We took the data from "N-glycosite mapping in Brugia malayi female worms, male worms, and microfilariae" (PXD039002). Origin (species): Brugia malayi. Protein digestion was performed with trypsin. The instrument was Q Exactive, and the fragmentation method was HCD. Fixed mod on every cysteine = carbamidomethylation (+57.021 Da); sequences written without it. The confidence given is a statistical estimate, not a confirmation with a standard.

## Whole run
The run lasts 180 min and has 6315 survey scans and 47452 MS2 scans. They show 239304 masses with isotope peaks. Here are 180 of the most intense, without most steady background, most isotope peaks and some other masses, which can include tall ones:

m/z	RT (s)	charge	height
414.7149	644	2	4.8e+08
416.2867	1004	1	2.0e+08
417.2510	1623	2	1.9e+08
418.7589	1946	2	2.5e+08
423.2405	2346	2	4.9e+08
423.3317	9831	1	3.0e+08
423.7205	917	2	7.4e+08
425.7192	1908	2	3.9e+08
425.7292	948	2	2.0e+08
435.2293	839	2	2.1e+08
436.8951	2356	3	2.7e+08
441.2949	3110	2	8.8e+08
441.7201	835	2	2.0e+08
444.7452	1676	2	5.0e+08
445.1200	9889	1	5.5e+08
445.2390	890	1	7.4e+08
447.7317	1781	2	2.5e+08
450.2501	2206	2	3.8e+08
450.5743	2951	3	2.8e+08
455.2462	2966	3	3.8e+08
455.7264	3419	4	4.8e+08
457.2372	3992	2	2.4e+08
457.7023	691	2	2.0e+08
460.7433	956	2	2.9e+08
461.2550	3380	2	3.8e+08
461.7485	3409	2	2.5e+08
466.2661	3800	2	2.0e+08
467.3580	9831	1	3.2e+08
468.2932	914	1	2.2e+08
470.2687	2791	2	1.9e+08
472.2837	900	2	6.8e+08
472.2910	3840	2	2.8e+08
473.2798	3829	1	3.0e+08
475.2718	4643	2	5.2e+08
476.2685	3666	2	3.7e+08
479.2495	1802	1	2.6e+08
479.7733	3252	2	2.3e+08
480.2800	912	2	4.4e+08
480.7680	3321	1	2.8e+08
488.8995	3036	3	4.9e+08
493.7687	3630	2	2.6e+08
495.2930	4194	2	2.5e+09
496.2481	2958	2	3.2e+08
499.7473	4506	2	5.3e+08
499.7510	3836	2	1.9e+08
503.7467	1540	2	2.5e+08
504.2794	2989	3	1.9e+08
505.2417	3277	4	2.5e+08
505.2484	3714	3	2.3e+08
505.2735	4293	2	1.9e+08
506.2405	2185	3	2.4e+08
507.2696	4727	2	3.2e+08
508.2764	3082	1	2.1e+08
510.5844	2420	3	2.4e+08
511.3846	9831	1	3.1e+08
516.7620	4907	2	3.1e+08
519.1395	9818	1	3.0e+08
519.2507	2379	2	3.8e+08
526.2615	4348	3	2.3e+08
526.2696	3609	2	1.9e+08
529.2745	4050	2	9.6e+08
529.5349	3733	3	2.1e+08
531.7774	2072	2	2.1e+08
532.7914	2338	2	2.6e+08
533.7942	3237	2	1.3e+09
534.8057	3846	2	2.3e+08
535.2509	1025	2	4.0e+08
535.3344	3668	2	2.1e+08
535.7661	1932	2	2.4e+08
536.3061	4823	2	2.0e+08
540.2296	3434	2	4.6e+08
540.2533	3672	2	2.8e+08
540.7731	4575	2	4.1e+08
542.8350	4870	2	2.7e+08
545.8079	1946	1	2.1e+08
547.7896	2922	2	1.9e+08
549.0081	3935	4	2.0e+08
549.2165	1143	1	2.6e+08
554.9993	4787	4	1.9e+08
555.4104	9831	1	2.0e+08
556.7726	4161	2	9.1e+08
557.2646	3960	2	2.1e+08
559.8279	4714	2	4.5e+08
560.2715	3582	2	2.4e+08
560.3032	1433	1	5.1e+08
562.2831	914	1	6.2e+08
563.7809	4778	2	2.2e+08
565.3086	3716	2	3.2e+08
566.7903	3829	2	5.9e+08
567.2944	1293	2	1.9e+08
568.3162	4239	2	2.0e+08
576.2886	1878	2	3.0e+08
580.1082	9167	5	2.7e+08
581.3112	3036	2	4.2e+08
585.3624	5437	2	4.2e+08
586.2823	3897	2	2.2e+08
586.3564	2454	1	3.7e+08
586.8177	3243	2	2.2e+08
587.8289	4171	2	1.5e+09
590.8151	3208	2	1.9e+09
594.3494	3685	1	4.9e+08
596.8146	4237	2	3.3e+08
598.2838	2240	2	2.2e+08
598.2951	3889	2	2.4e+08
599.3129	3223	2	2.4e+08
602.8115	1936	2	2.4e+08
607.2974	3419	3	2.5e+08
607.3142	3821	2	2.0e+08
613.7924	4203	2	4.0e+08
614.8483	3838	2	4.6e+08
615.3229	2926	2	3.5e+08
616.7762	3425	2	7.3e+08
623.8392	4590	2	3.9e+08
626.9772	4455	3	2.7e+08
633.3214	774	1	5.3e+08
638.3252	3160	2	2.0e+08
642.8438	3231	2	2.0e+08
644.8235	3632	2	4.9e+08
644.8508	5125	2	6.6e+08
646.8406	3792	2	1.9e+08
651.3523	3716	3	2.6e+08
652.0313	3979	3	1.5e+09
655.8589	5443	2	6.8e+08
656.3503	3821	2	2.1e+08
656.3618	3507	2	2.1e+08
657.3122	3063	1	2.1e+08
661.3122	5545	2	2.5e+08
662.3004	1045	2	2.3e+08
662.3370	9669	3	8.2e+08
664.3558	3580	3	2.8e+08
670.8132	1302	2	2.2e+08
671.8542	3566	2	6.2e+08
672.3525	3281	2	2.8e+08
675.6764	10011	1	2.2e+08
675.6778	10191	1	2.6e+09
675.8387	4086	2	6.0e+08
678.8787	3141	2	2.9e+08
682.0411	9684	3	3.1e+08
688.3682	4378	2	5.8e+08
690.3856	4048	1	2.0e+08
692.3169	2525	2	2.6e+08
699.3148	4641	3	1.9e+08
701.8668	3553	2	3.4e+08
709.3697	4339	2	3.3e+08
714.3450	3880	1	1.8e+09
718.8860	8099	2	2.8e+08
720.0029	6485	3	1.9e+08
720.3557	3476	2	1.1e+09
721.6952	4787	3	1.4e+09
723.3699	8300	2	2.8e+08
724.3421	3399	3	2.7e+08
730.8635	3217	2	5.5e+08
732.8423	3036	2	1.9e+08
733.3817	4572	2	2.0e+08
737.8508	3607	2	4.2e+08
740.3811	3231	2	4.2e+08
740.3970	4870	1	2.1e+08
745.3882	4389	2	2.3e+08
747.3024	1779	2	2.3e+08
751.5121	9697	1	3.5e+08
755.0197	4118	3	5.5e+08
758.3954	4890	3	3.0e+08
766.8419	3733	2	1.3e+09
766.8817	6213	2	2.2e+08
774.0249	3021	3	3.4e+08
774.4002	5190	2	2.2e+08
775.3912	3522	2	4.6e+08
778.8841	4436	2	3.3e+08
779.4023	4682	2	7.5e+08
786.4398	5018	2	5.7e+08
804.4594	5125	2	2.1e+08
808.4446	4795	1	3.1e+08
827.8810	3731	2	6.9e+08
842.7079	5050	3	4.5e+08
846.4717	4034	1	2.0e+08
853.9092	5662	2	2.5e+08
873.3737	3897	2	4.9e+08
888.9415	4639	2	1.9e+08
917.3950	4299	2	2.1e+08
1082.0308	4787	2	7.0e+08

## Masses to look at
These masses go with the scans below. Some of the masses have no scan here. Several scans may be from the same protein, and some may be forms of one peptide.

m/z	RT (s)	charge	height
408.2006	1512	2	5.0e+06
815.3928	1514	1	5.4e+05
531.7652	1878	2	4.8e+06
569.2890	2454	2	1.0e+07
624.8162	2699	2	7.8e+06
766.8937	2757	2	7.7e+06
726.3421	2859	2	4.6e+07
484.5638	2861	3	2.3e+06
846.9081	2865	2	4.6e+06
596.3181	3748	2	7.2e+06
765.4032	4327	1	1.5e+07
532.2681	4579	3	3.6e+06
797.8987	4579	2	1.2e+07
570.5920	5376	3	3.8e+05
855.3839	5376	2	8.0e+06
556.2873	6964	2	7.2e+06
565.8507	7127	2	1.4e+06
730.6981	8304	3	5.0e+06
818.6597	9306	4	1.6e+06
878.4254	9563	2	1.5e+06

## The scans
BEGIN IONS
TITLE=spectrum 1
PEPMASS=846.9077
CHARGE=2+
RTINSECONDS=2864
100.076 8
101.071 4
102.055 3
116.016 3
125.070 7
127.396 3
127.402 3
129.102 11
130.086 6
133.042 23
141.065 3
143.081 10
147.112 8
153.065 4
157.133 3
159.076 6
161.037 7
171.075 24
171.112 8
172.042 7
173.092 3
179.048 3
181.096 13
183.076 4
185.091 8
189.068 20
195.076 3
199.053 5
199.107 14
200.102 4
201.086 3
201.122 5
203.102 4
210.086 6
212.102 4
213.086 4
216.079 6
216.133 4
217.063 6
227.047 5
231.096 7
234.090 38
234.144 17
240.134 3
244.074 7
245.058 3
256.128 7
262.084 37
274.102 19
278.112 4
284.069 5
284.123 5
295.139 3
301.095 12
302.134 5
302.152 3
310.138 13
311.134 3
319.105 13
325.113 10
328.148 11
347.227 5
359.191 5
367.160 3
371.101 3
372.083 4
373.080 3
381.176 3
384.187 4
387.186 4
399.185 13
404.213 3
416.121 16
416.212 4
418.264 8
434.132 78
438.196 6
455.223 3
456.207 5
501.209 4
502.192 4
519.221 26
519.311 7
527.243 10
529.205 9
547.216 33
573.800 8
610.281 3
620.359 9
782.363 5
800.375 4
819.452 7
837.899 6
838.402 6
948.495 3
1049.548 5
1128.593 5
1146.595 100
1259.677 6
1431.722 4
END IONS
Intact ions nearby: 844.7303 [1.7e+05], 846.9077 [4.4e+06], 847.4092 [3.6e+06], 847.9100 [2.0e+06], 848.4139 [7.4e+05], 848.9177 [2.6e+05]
Peptide call: CTGDIPTEAQTTAISK, 99%
From: Citrate synthase (bma-cts-1, A0A0H5S3C9)
Fragment ions: 147.112: y1 | 234.144: y2 | 347.227: y3 | 418.264: y4 | 519.311: y5 | 620.359: y6 | 819.452: y8 | 948.495: y9 | 1049.548: y10 | 1146.595: y11 | 573.800: y11^2+ | 1259.677: y12 | 1431.722: y14 | 262.084: b2 | 319.105: b3 | 434.132: b4 | 547.216: b5 | 129.102: y1-18 | 130.086: y1-17 | 216.133: y2-18 | 1128.593: y11-18 | 244.074: b2-18 | 301.095: b3-18 | 416.121: b4-18 | 529.205: b5-18 | 133.042: a1 | 234.090: a2 | 519.221: a5 | 837.899: prec-18^2+ | 141.065: int TG-18 | 159.076: int TG | 171.112: int PT-28 | 173.092: int TA | 181.096: int PT-18 | 183.076: int EA-18 | 185.091: int TT-18 | 199.107: int PT | 200.102: int AQ | 201.086: int EA | 201.122: int IS | 203.102: int TT | 213.086: int TE-18 | 231.096: int TE | 274.102: int TGD | 284.123: int TEA-18 | 302.134: int TEA | 310.138: int PTE-18 | 328.148: int PTE | 387.186: int TGDI | 399.185: int PTEA | 527.243: int PTEAQ | 101.071: immonium Q | 102.055: immonium E | 838.402: prec-18^2+ isotope

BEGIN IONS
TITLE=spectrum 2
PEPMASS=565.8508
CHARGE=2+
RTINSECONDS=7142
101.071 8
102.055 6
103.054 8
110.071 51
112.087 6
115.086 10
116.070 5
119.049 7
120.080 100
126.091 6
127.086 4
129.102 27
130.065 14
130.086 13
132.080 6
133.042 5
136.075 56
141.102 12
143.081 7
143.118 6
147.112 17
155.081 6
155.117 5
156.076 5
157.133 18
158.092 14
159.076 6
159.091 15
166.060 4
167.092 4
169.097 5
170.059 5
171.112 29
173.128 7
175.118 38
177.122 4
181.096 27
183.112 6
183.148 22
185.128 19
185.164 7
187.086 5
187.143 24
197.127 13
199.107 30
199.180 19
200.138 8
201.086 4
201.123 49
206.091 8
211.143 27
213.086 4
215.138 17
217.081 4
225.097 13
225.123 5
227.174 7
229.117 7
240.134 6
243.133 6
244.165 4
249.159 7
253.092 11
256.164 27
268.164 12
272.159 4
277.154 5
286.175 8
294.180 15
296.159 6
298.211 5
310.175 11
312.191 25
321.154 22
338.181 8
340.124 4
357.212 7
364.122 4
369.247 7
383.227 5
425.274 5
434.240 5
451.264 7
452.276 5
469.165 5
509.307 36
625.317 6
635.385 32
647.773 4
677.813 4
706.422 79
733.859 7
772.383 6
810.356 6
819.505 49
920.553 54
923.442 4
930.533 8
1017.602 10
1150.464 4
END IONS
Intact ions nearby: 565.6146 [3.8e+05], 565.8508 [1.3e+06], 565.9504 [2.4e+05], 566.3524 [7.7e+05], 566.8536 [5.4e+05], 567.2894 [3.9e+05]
Peptide call: LPTIAALIYR, 99%
From: Citrate synthase (bma-cts-1, A0A0H5S3C9)
Fragment ions: 175.118: y1 | 338.181: y2 | 451.264: y3 | 635.385: y5 | 706.422: y6 | 819.505: y7 | 920.553: y8 | 1017.602: y9 | 509.307: y9^2+ | 211.143: b2 | 312.191: b3 | 425.274: b4 | 158.092: y1-17 | 321.154: y2-17 | 434.240: y3-17 | 294.180: b3-18 | 183.148: a2 | 256.164: int IAA | 268.164: int TIA-18 | 286.175: int TIA | 298.211: int ALI | 357.212: int TIAA | 369.247: int IAAL | 383.227: int PTIA | 112.087: immonium R-17 | 136.075: immonium Y

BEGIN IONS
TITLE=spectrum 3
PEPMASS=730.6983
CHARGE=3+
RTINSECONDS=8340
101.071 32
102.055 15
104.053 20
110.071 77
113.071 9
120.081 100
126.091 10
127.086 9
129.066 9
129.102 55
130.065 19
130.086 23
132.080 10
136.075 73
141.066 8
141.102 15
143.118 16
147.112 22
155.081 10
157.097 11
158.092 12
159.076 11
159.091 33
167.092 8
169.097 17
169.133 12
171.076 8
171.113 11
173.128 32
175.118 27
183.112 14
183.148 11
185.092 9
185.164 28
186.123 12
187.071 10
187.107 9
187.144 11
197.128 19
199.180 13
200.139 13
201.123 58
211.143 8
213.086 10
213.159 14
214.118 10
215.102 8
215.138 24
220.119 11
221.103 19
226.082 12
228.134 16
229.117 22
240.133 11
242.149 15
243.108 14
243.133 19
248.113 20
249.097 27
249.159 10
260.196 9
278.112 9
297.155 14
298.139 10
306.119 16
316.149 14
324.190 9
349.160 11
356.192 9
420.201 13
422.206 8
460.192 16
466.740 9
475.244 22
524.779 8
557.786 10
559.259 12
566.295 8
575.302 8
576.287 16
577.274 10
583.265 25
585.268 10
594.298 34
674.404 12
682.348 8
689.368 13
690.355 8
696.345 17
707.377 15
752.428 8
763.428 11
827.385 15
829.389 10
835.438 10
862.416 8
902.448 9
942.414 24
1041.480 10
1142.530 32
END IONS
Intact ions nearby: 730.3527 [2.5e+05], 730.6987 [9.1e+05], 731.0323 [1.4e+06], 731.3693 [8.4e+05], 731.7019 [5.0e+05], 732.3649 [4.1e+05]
Peptide call: QHGATVIQNVTVDMLYGGMR, 99%
From: Citrate synthase (bma-cts-1, A0A0H5S3C9)
Fragment ions: 175.118: y1 | 420.201: y4 | 583.265: y5 | 696.345: y6 | 827.385: y7 | 942.414: y8 | 1041.480: y9 | 1142.530: y10 | 594.298: b6 | 707.377: b7 | 835.438: b8 | 475.244: b9^2+ | 524.779: b10^2+ | 575.302: b11^2+ | 682.348: b13^2+ | 158.092: y1-17 | 248.113: b2-18 | 249.097: b2-17 | 306.119: b3-17 | 576.287: b6-18 | 577.274: b6-17 | 689.368: b7-18 | 690.355: b7-17 | 566.295: b11-18^2+ | 101.071: a1 | 278.112: int YGG | 298.139: int TVD-18 | 316.149: int TVD | 356.192: int IQN | 104.053: immonium M | 110.071: immonium H | 136.075: immonium Y

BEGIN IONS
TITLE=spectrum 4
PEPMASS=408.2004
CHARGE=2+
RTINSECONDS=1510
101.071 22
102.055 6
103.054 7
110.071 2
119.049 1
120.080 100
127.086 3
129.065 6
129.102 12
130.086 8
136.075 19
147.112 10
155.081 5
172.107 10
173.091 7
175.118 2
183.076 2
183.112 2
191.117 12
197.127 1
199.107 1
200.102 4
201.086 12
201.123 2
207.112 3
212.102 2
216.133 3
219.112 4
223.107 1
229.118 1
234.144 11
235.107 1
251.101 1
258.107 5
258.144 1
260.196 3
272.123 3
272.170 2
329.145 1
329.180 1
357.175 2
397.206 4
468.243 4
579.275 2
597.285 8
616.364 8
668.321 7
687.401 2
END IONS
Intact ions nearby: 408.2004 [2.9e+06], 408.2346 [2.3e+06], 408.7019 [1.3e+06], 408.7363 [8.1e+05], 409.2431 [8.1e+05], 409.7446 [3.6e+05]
Peptide call: FAEAYSK, 99%
From: Citrate synthase (bma-cts-1, A0A0H5S3C9)
Fragment ions: 147.112: y1 | 234.144: y2 | 397.206: y3 | 468.243: y4 | 597.285: y5 | 668.321: y6 | 219.112: b2 | 129.102: y1-18 | 130.086: y1-17 | 216.133: y2-18 | 579.275: y5-18 | 191.117: a2 | 173.091: int AE-28 | 183.076: int AE-18 | 201.086: int AE | 207.112: int AY-28 | 223.107: int YS-28 | 235.107: int AY | 251.101: int YS | 272.123: int AEA | 102.055: immonium E | 120.080: immonium F | 136.075: immonium Y

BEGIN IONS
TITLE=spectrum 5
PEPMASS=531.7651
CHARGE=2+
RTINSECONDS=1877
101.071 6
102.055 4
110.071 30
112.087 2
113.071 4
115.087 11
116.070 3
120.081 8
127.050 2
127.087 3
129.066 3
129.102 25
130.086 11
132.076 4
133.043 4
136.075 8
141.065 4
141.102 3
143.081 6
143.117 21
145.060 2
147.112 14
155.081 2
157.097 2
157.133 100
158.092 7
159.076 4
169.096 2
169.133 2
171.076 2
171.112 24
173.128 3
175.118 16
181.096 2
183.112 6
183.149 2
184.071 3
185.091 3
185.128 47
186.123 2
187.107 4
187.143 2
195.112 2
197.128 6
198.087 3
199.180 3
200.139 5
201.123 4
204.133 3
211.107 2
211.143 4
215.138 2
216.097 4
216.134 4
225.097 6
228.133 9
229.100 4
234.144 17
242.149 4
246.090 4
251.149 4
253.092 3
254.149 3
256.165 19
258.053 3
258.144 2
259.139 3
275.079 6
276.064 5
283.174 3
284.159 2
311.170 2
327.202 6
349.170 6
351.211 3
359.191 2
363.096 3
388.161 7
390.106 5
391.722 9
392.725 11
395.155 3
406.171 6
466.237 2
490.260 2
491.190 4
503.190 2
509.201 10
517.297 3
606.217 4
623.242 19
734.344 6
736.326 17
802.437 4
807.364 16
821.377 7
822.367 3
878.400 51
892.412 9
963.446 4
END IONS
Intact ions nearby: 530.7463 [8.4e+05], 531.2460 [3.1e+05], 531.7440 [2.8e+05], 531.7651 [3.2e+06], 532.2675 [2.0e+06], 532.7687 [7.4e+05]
Peptide call: AIAALNCDSK, 99%
From: Citrate synthase (bma-cts-1, A0A0H5S3C9)
Fragment ions: 147.112: y1 | 234.144: y2 | 349.170: y3 | 509.201: y4 | 623.242: y5 | 736.326: y6 | 807.364: y7 | 878.400: y8 | 185.128: b2 | 256.165: b3 | 327.202: b4 | 129.102: y1-18 | 130.086: y1-17 | 216.134: y2-18 | 491.190: y4-18 | 606.217: y5-17 | 157.133: a2 | 115.087: int AA-28 | 143.081: int AA | 200.139: int LN-28 | 228.133: int LN | 275.079: int NC | 276.064: int CD | 363.096: int CDS | 388.161: int LNC | 390.106: int NCD | 503.190: int LNCD | 133.043: immonium C(cam)

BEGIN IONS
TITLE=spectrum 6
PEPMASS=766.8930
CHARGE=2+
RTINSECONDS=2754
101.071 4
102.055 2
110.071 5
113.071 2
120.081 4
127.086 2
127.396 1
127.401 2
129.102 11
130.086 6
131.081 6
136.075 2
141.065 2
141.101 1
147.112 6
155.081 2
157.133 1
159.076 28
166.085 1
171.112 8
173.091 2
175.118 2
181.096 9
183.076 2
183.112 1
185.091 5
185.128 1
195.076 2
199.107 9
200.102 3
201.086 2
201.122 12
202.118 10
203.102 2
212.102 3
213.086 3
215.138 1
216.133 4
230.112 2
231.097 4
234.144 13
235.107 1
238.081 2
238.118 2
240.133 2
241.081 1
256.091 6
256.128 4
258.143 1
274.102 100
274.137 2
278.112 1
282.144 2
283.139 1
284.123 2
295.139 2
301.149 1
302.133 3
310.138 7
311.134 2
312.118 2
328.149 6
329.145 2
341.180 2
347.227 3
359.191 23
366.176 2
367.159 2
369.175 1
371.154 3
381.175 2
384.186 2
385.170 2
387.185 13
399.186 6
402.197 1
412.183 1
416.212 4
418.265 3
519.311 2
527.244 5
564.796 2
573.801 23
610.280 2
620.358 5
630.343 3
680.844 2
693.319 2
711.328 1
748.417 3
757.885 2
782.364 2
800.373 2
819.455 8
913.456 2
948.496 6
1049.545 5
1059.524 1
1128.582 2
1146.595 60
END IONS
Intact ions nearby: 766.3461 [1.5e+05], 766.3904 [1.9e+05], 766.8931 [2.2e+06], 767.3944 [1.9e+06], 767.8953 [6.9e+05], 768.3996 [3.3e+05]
Compared with scan 1, the neutral mass is about 160.03 Da lighter. Recurring here: scan 1's y4, y5, y6, y8, y9, y10, y11 and y11^2+. Shifted by that mass: scan 1's b3 to 159.076 (b2 here), b4 to 274.102 (b3 here), b5 to 387.185 (b4 here).
Peptide call: TGDIPTEAQTTAISK, 99%
From: Citrate synthase (bma-cts-1, A0A0H5S3C9)
Fragment ions: 147.112: y1 | 234.144: y2 | 347.227: y3 | 418.265: y4 | 519.311: y5 | 620.358: y6 | 748.417: y7 | 819.455: y8 | 948.496: y9 | 1049.545: y10 | 1146.595: y11 | 573.801: y11^2+ | 630.343: y12^2+ | 159.076: b2 | 274.102: b3 | 387.185: b4 | 129.102: y1-18 | 130.086: y1-17 | 216.133: y2-18 | 1128.582: y11-18 | 564.796: y11-18^2+ | 141.065: b2-18 | 256.091: b3-18 | 369.175: b4-18 | 131.081: a2 | 359.191: a4 | 757.885: prec-18^2+ | 155.081: int TA-18 | 157.133: int AI-28 | 171.112: int PT-28 | 173.091: int TA | 181.096: int PT-18 | 183.076: int EA-18 | 183.112: int IS-18 | 185.091: int TT-18 | 185.128: int AI | 199.107: int PT | 200.102: int AQ | 201.086: int EA | 201.122: int IS | 202.118: int QT-28 | 203.102: int TT | 212.102: int QT-18 | 213.086: int TE-18 | 230.112: int QT | 231.097: int TE | 256.128: int TTA-18 | 274.137: int TTA | 283.139: int AQT-18 | 284.123: int TEA-18 | 301.149: int AQT | 302.133: int TEA | 310.138: int PTE-18 | 311.134: int EAQ-18 | 328.149: int PTE | 329.145: int EAQ | 399.186: int PTEA | 402.197: int AQTT | 527.244: int PTEAQ | 101.071: immonium Q | 102.055: immonium E

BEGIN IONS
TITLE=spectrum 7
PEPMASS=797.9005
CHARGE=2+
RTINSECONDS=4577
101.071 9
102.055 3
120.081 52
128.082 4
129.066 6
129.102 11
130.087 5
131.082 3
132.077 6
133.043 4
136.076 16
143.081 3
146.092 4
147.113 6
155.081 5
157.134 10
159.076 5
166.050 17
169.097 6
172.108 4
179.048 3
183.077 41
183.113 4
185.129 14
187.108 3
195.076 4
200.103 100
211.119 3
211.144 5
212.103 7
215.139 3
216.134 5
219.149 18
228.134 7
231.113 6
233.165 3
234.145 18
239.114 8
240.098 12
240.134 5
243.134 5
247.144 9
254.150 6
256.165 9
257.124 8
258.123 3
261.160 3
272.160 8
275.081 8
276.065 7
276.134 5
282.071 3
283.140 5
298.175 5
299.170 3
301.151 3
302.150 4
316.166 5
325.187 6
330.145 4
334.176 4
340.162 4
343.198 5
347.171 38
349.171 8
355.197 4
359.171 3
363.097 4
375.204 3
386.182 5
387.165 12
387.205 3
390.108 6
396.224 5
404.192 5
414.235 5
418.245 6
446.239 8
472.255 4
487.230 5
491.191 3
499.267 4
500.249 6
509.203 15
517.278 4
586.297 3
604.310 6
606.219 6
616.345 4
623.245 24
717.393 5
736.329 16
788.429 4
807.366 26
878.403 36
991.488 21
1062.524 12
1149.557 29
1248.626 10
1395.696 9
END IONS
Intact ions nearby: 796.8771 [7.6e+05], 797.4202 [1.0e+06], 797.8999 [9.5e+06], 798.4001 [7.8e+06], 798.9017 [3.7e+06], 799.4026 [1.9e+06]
Against scan 5, this peptide measures about 532.27 Da heavier. Recurring here: scan 5's y1, y2, y3, y4, y5, y6, y7 and y8. Moved by the same mass: that scan's b2 to 717.393 (b7 here), b3 to 788.429 (b8 here).
Peptide call: AQFVSAIAALNCDSK, 99%
From: Citrate synthase (bma-cts-1, A0A0H5S3C9)
Fragment ions: 147.113: y1 | 234.145: y2 | 349.171: y3 | 509.203: y4 | 623.245: y5 | 736.329: y6 | 807.366: y7 | 878.403: y8 | 991.488: y9 | 1062.524: y10 | 1149.557: y11 | 1248.626: y12 | 1395.696: y13 | 200.103: b2 | 347.171: b3 | 446.239: b4 | 604.310: b6 | 717.393: b7 | 788.429: b8 | 129.102: y1-18 | 130.087: y1-17 | 216.134: y2-18 | 491.191: y4-18 | 606.219: y5-17 | 183.077: b2-17 | 330.145: b3-17 | 586.297: b6-18 | 172.108: a2 | 418.245: a4 | 131.082: int SA-28 | 143.081: int AA | 157.134: int AI-28 | 159.076: int SA | 169.097: int VS-18 | 185.129: int AI | 187.108: int VS | 219.149: int FV-28 | 228.134: int LN | 247.144: int FV | 254.150: int SAI-18 | 256.165: int AIA | 272.160: int SAI | 275.081: int NC | 276.065: int CD | 276.134: int QF | 299.170: int ALN | 316.166: int FVS-18 | 334.176: int FVS | 343.198: int SAIA | 363.097: int CDS | 375.204: int QFV | 390.108: int NCD | 101.071: immonium Q | 120.081: immonium F | 133.043: immonium C(cam)

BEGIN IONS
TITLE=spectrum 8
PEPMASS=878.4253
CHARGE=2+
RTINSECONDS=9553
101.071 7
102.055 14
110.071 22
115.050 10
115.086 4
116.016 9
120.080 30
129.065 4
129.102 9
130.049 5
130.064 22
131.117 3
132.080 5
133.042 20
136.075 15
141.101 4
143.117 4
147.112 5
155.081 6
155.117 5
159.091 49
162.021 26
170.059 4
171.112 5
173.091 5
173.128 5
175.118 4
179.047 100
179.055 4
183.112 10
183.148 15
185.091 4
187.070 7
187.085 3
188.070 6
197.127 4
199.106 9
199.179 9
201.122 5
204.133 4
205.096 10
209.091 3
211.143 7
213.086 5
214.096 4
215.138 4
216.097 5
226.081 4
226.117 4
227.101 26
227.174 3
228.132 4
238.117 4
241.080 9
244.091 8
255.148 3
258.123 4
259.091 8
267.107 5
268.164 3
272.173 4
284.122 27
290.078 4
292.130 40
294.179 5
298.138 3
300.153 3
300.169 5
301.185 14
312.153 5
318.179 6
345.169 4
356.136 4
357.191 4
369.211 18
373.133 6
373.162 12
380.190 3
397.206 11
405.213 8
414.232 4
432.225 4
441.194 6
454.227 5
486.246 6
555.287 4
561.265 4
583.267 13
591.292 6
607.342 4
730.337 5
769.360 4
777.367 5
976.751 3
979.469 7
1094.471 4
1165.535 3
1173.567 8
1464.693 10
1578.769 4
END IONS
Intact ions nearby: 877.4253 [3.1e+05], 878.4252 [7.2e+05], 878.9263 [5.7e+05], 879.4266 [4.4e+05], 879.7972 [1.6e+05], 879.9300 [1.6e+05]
Peptide call: GGEEPLPEGIWWLLC, 99%
From: Citrate synthase (bma-cts-1, A0A0H5S3C9)
Fragment ions: 179.047: y1 | 292.130: y2 | 405.213: y3 | 591.292: y4 | 777.367: y5 | 1173.567: y9 | 115.050: b2 | 244.091: b3 | 373.133: b4 | 583.267: b6 | 979.469: b10 | 1165.535: b11 | 1464.693: b13 | 226.081: b3-18 | 216.097: a3 | 284.122: int PEG | 300.153: int EGI | 357.191: int GIW | 397.206: int LPEG | 486.246: int IWW | 607.342: int PLPEGI | 769.360: int PEGIWW | 102.055: immonium E | 133.042: immonium C(cam) | 159.091: immonium W

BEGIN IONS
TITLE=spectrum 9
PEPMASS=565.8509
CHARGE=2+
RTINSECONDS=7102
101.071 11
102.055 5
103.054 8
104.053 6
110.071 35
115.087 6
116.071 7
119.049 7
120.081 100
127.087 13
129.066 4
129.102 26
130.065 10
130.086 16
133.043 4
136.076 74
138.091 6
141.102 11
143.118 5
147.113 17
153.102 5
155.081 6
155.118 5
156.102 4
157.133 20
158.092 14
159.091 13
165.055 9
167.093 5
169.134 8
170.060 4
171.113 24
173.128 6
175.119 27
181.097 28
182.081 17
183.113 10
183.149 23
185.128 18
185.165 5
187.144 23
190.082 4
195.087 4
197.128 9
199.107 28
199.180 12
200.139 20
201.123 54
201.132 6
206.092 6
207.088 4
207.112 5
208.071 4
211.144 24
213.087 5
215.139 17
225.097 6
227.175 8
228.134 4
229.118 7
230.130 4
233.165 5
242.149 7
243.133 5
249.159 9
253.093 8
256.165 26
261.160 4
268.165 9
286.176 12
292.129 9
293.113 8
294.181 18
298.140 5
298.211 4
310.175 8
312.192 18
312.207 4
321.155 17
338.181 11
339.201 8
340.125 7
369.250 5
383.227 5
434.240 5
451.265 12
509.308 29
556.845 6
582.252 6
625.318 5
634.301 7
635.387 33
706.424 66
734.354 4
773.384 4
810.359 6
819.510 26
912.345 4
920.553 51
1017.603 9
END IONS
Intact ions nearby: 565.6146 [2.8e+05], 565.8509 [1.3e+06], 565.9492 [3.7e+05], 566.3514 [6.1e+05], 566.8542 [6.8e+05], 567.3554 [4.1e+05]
The same precursor as scan 2. Shared peaks include scan 2's y2, y3, y5, y6, y7, y8, y9 and y9^2+.
Peptide call: LPTIAALIYR, 99%
From: Citrate synthase (bma-cts-1, A0A0H5S3C9)
Fragment ions: 175.119: y1 | 338.181: y2 | 451.265: y3 | 635.387: y5 | 706.424: y6 | 819.510: y7 | 920.553: y8 | 1017.603: y9 | 509.308: y9^2+ | 211.144: b2 | 312.192: b3 | 158.092: y1-17 | 321.155: y2-17 | 434.240: y3-17 | 294.181: b3-18 | 183.149: a2 | 556.845: prec-18^2+ | 256.165: int IAA | 268.165: int TIA-18 | 286.176: int TIA | 298.211: int ALI | 369.250: int IAAL | 383.227: int PTIA | 136.076: immonium Y

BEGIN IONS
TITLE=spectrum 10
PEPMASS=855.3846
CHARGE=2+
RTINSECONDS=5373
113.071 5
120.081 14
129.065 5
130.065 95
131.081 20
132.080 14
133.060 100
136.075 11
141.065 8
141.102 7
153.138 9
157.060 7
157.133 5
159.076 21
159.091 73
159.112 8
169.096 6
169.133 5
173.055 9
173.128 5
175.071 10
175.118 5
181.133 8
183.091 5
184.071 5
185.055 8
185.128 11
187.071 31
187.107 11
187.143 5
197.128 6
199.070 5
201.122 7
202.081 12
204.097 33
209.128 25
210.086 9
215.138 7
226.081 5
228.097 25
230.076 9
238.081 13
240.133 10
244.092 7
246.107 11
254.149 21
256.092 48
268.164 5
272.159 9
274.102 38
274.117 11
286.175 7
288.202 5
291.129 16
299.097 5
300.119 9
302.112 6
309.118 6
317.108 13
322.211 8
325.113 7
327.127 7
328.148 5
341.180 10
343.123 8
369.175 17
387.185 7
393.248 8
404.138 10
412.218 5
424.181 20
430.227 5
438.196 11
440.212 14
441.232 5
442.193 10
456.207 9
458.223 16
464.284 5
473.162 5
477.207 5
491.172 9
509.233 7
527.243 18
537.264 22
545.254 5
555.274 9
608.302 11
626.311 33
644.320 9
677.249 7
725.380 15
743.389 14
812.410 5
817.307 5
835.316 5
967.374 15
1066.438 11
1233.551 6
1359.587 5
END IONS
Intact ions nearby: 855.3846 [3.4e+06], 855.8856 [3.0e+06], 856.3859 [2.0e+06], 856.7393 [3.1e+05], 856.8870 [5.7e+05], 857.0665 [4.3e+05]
Peptide call: DGTLASVVSSSNDWSAN, 99%
From: Citrate synthase (bma-cts-1, A0A0H5S3C9)
Fragment ions: 133.060: y1 | 204.097: y2 | 291.129: y3 | 477.207: y4 | 967.374: y9 | 1066.438: y10 | 173.055: b2 | 274.102: b3 | 387.185: b4 | 458.223: b5 | 545.254: b6 | 644.320: b7 | 743.389: b8 | 1233.551: b13 | 187.071: y2-17 | 256.092: b3-18 | 369.175: b4-18 | 440.212: b5-18 | 527.243: b6-18 | 626.311: b7-18 | 725.380: b8-18 | 812.410: b9-18 | 246.107: a3 | 430.227: a5 | 131.081: int GT-28 | 141.065: int GT-18 | 157.060: int SS-18 | 157.133: int LA-28 | 159.076: int GT | 159.112: int SV-28 | 169.096: int SV-18 | 175.071: int SS | 184.071: int SN-18 | 185.128: int LA | 187.107: int SV | 187.143: int TL-28 | 197.128: int TL-18 | 202.081: int SN | 215.138: int TL | 230.076: int ND | 254.149: int GTL-18 | 268.164: int TLA-18 | 272.159: int GTL | 274.117: int WS | 286.175: int TLA | 299.097: int SND-18 | 302.112: int DW | 317.108: int SND | 404.138: int SSND | 159.091: immonium W

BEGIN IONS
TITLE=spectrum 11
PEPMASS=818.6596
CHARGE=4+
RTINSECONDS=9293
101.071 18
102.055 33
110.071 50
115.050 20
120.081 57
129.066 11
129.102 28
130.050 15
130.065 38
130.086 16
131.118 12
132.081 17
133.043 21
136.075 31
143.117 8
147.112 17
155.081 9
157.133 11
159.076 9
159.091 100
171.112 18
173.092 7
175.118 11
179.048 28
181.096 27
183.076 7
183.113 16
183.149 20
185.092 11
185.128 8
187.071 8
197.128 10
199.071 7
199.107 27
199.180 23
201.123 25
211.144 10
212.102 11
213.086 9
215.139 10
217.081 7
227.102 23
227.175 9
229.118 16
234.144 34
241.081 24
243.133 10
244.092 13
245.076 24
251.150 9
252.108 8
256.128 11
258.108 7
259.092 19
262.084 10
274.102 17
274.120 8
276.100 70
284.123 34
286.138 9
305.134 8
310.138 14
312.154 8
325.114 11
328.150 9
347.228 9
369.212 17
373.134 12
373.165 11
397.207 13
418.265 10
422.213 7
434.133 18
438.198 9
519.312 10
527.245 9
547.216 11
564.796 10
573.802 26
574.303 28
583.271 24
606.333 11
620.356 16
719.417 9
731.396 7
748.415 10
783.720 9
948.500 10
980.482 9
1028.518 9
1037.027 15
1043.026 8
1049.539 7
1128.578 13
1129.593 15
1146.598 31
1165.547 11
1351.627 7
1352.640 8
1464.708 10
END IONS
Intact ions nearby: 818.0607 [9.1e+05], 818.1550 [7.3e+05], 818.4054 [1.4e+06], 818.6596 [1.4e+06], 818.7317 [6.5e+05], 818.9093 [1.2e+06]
Peptide call: GGEEPLPEGIWWLLCTGDIPTEAQTTAISK with an M+2 precursor, 99%
From: Citrate synthase (bma-cts-1, A0A0H5S3C9)
Fragment ions: 147.112: y1 | 234.144: y2 | 347.228: y3 | 418.265: y4 | 519.312: y5 | 620.356: y6 | 748.415: y7 | 948.500: y9 | 1049.539: y10 | 1146.598: y11 | 573.802: y11^2+ | 115.050: b2 | 244.092: b3 | 373.134: b4 | 583.271: b6 | 1165.547: b11 | 1351.627: b12 | 1464.708: b13 | 129.102: y1-18 | 130.086: y1-17 | 201.123: y4-17^2+ | 731.396: y7-17 | 1128.578: y11-18 | 564.796: y11-18^2+ | 274.102: int TGD | 284.123: int PEG | 286.138: int GDI | 310.138: int PTE-18 | 328.150: int PTE | 397.207: int LPEG | 434.133: int CTGD | 527.245: int PTEAQ | 101.071: immonium Q | 102.055: immonium E | 133.043: immonium C(cam) | 159.091: immonium W | 574.303: y11^2+ isotope | 1352.640: b12 isotope

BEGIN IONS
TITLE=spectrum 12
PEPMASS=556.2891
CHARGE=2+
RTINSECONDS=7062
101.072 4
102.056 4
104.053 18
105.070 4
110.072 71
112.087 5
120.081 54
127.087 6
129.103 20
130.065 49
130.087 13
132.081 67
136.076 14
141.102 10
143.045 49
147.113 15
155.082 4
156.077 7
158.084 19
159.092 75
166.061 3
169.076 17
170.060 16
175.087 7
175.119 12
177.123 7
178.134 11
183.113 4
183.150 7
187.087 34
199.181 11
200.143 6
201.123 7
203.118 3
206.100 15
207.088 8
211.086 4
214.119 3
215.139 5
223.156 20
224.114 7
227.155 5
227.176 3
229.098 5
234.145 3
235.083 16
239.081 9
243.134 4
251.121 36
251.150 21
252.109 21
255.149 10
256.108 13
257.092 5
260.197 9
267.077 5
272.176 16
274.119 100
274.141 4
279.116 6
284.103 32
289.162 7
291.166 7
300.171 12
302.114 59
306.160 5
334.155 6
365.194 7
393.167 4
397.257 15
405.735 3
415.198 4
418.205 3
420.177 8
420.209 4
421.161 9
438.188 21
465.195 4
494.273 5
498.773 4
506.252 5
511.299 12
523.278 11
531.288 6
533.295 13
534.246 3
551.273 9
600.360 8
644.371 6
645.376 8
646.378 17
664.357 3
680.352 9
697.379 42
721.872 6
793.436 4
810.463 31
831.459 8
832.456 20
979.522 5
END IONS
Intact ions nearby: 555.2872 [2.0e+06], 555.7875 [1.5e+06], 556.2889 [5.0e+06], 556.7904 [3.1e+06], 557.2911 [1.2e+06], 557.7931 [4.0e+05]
Peptide call: DWIWNHLK, 99%
From: Citrate synthase (bma-cts-1, A0A0H5S3C9)
Fragment ions: 147.113: y1 | 260.197: y2 | 397.257: y3 | 511.299: y4 | 697.379: y5 | 810.463: y6 | 405.735: y6^2+ | 498.773: y7^2+ | 302.114: b2 | 415.198: b3 | 129.103: y1-18 | 130.087: y1-17 | 494.273: y4-17 | 680.352: y5-17 | 793.436: y6-17 | 979.522: y7-17 | 284.103: b2-18 | 274.119: a2 | 365.194: int NHL | 438.188: int WNH | 551.273: int IWNH | 110.072: immonium H | 159.092: immonium W

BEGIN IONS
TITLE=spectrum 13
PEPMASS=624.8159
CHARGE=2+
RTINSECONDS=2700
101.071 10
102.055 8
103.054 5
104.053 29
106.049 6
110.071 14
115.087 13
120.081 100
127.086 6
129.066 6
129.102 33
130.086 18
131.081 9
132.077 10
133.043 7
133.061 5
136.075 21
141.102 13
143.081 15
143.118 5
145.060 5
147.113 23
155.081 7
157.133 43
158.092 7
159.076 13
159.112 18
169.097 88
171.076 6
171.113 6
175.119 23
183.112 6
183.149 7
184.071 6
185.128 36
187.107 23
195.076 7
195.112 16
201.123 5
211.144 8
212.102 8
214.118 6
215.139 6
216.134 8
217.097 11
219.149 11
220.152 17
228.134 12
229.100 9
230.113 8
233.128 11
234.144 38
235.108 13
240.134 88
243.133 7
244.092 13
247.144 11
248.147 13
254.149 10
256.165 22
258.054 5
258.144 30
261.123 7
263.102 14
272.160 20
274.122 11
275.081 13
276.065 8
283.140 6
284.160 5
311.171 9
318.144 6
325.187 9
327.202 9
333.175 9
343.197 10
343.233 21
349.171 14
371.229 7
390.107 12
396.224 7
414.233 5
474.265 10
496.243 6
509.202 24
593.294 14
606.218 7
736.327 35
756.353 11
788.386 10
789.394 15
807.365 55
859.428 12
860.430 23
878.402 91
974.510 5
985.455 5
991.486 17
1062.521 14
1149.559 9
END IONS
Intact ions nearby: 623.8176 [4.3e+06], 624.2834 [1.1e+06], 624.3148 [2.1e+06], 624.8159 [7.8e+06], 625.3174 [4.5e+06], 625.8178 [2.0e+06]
Compared with scan 5, the neutral mass is about 186.10 Da heavier. Shared peaks include that scan's y1, y2, y3, y4, y6, y7 and y8. Moved by the same mass: that scan's b2 to 371.229 (b4 here).
Peptide call: VSAIAALNCDSK, 99%
From: Citrate synthase (bma-cts-1, A0A0H5S3C9)
Fragment ions: 147.113: y1 | 234.144: y2 | 349.171: y3 | 509.202: y4 | 736.327: y6 | 807.365: y7 | 878.402: y8 | 991.486: y9 | 496.243: y9^2+ | 1062.521: y10 | 1149.559: y11 | 187.107: b2 | 258.144: b3 | 371.229: b4 | 129.102: y1-18 | 130.086: y1-17 | 216.134: y2-18 | 606.218: y5-17 | 169.097: b2-18 | 240.134: b3-18 | 159.112: a2 | 343.233: a4 | 254.149: int SAI-18 | 256.165: int AIA | 272.160: int SAI | 327.202: int AIAA | 343.197: int SAIA | 390.107: int NCD | 133.043: immonium C(cam)

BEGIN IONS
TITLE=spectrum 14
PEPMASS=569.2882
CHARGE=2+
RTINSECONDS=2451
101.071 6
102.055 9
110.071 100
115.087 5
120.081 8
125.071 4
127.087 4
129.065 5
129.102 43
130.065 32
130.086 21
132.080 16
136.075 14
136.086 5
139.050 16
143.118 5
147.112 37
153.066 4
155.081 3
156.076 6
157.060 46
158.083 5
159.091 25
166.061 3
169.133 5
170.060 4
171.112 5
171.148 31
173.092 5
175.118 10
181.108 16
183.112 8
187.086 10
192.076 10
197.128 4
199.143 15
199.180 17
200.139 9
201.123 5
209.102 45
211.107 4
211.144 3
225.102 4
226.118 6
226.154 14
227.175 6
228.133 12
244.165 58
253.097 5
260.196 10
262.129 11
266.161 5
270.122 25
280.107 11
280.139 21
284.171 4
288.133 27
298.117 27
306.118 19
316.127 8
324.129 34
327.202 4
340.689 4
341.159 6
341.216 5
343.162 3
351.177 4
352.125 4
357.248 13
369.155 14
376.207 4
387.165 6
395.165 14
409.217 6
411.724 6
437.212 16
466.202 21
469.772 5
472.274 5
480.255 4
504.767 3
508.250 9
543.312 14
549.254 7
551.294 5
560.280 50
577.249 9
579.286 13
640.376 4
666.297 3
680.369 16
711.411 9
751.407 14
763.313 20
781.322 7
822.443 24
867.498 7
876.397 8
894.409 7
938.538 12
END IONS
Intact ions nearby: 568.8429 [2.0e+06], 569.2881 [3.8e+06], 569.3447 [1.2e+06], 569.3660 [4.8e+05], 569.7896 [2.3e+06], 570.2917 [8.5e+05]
Peptide call: EWAAHADLPK, 99%
From: Citrate synthase (bma-cts-1, A0A0H5S3C9)
Fragment ions: 147.112: y1 | 244.165: y2 | 357.248: y3 | 472.274: y4 | 543.312: y5 | 680.369: y6 | 340.689: y6^2+ | 751.407: y7 | 376.207: y7^2+ | 822.443: y8 | 411.724: y8^2+ | 504.767: y9^2+ | 316.127: b2 | 387.165: b3 | 666.297: b6 | 781.322: b7 | 894.409: b8 | 129.102: y1-18 | 130.086: y1-17 | 226.154: y2-18 | 298.117: b2-18 | 369.155: b3-18 | 577.249: b5-18 | 763.313: b7-18 | 876.397: b8-18 | 102.055: a1 | 288.133: a2 | 560.280: prec-18^2+ | 181.108: int AH-28 | 209.102: int AH | 211.144: int LP | 280.139: int AAH | 324.129: int HAD | 351.177: int AAHA | 395.165: int AHAD | 437.212: int HADL | 110.071: immonium H | 159.091: immonium W

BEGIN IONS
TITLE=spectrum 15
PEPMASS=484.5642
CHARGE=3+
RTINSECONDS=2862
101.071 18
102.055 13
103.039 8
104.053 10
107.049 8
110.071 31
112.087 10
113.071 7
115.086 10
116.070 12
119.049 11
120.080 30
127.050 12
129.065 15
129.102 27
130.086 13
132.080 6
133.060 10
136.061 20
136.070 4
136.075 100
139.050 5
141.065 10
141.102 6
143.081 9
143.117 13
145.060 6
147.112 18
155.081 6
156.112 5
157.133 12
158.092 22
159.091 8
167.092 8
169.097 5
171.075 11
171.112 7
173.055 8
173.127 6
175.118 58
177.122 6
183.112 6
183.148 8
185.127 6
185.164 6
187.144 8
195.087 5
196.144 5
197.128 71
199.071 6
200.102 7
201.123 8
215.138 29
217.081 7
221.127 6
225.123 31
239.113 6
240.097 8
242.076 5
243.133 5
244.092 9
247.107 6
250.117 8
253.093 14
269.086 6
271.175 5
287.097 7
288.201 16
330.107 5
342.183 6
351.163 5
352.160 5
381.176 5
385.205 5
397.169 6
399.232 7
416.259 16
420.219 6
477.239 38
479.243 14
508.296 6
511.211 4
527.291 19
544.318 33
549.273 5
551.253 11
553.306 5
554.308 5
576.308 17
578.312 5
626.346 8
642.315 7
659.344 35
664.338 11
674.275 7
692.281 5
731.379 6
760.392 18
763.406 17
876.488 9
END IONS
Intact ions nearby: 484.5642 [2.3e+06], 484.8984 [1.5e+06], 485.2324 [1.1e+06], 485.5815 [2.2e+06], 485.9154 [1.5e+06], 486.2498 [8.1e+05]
Peptide call: ELGDNYTDQQLR, 99%
From: Citrate synthase (bma-cts-1, A0A0H5S3C9)
Fragment ions: 175.118: y1 | 288.201: y2 | 416.259: y3 | 544.318: y4 | 659.344: y5 | 760.392: y6 | 243.133: b2 | 692.281: b6 | 158.092: y1-17 | 271.175: y2-17 | 399.232: y3-17 | 527.291: y4-17 | 642.315: y5-17 | 225.123: b2-18 | 397.169: b4-18 | 511.211: b5-18 | 674.275: b6-18 | 102.055: a1 | 215.138: a2 | 287.097: int GDN | 101.071: immonium Q | 112.087: immonium R-17 | 136.075: immonium Y

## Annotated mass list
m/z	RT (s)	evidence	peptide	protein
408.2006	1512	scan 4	FAEAYSK	bma-cts-1
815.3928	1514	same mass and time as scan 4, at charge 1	FAEAYSK	bma-cts-1
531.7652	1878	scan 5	AIAALNCDSK	bma-cts-1
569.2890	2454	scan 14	EWAAHADLPK	bma-cts-1
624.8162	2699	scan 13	VSAIAALNCDSK	bma-cts-1
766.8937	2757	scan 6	TGDIPTEAQTTAISK	bma-cts-1
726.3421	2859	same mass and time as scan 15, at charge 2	ELGDNYTDQQLR	bma-cts-1
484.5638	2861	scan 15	ELGDNYTDQQLR	bma-cts-1
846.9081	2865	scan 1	CTGDIPTEAQTTAISK	bma-cts-1
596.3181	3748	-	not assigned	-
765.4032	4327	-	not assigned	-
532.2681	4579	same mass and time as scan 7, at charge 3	AQFVSAIAALNCDSK	bma-cts-1
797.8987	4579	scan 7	AQFVSAIAALNCDSK	bma-cts-1
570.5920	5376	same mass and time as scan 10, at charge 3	DGTLASVVSSSNDWSAN	bma-cts-1
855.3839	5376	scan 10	DGTLASVVSSSNDWSAN	bma-cts-1
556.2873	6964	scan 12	DWIWNHLK	bma-cts-1
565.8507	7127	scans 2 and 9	LPTIAALIYR	bma-cts-1
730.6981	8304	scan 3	QHGATVIQNVTVDMLYGGMR	bma-cts-1
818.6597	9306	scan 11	GGEEPLPEGIWWLLCTGDIPTEAQTTAISK with an M+2 precursor	bma-cts-1
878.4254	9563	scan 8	GGEEPLPEGIWWLLC	bma-cts-1

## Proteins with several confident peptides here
- Scans 1, 2, 3, 4, 5, 6, 7, 8, 9, 10, 11, 12, 13, 14 and 15: 14 peptides of Citrate synthase (bma-cts-1, A0A0H5S3C9). These scans cover residues 108-127, 164-203, 220-241, 263-272, 277-293 and 372-391 of its 518 residues.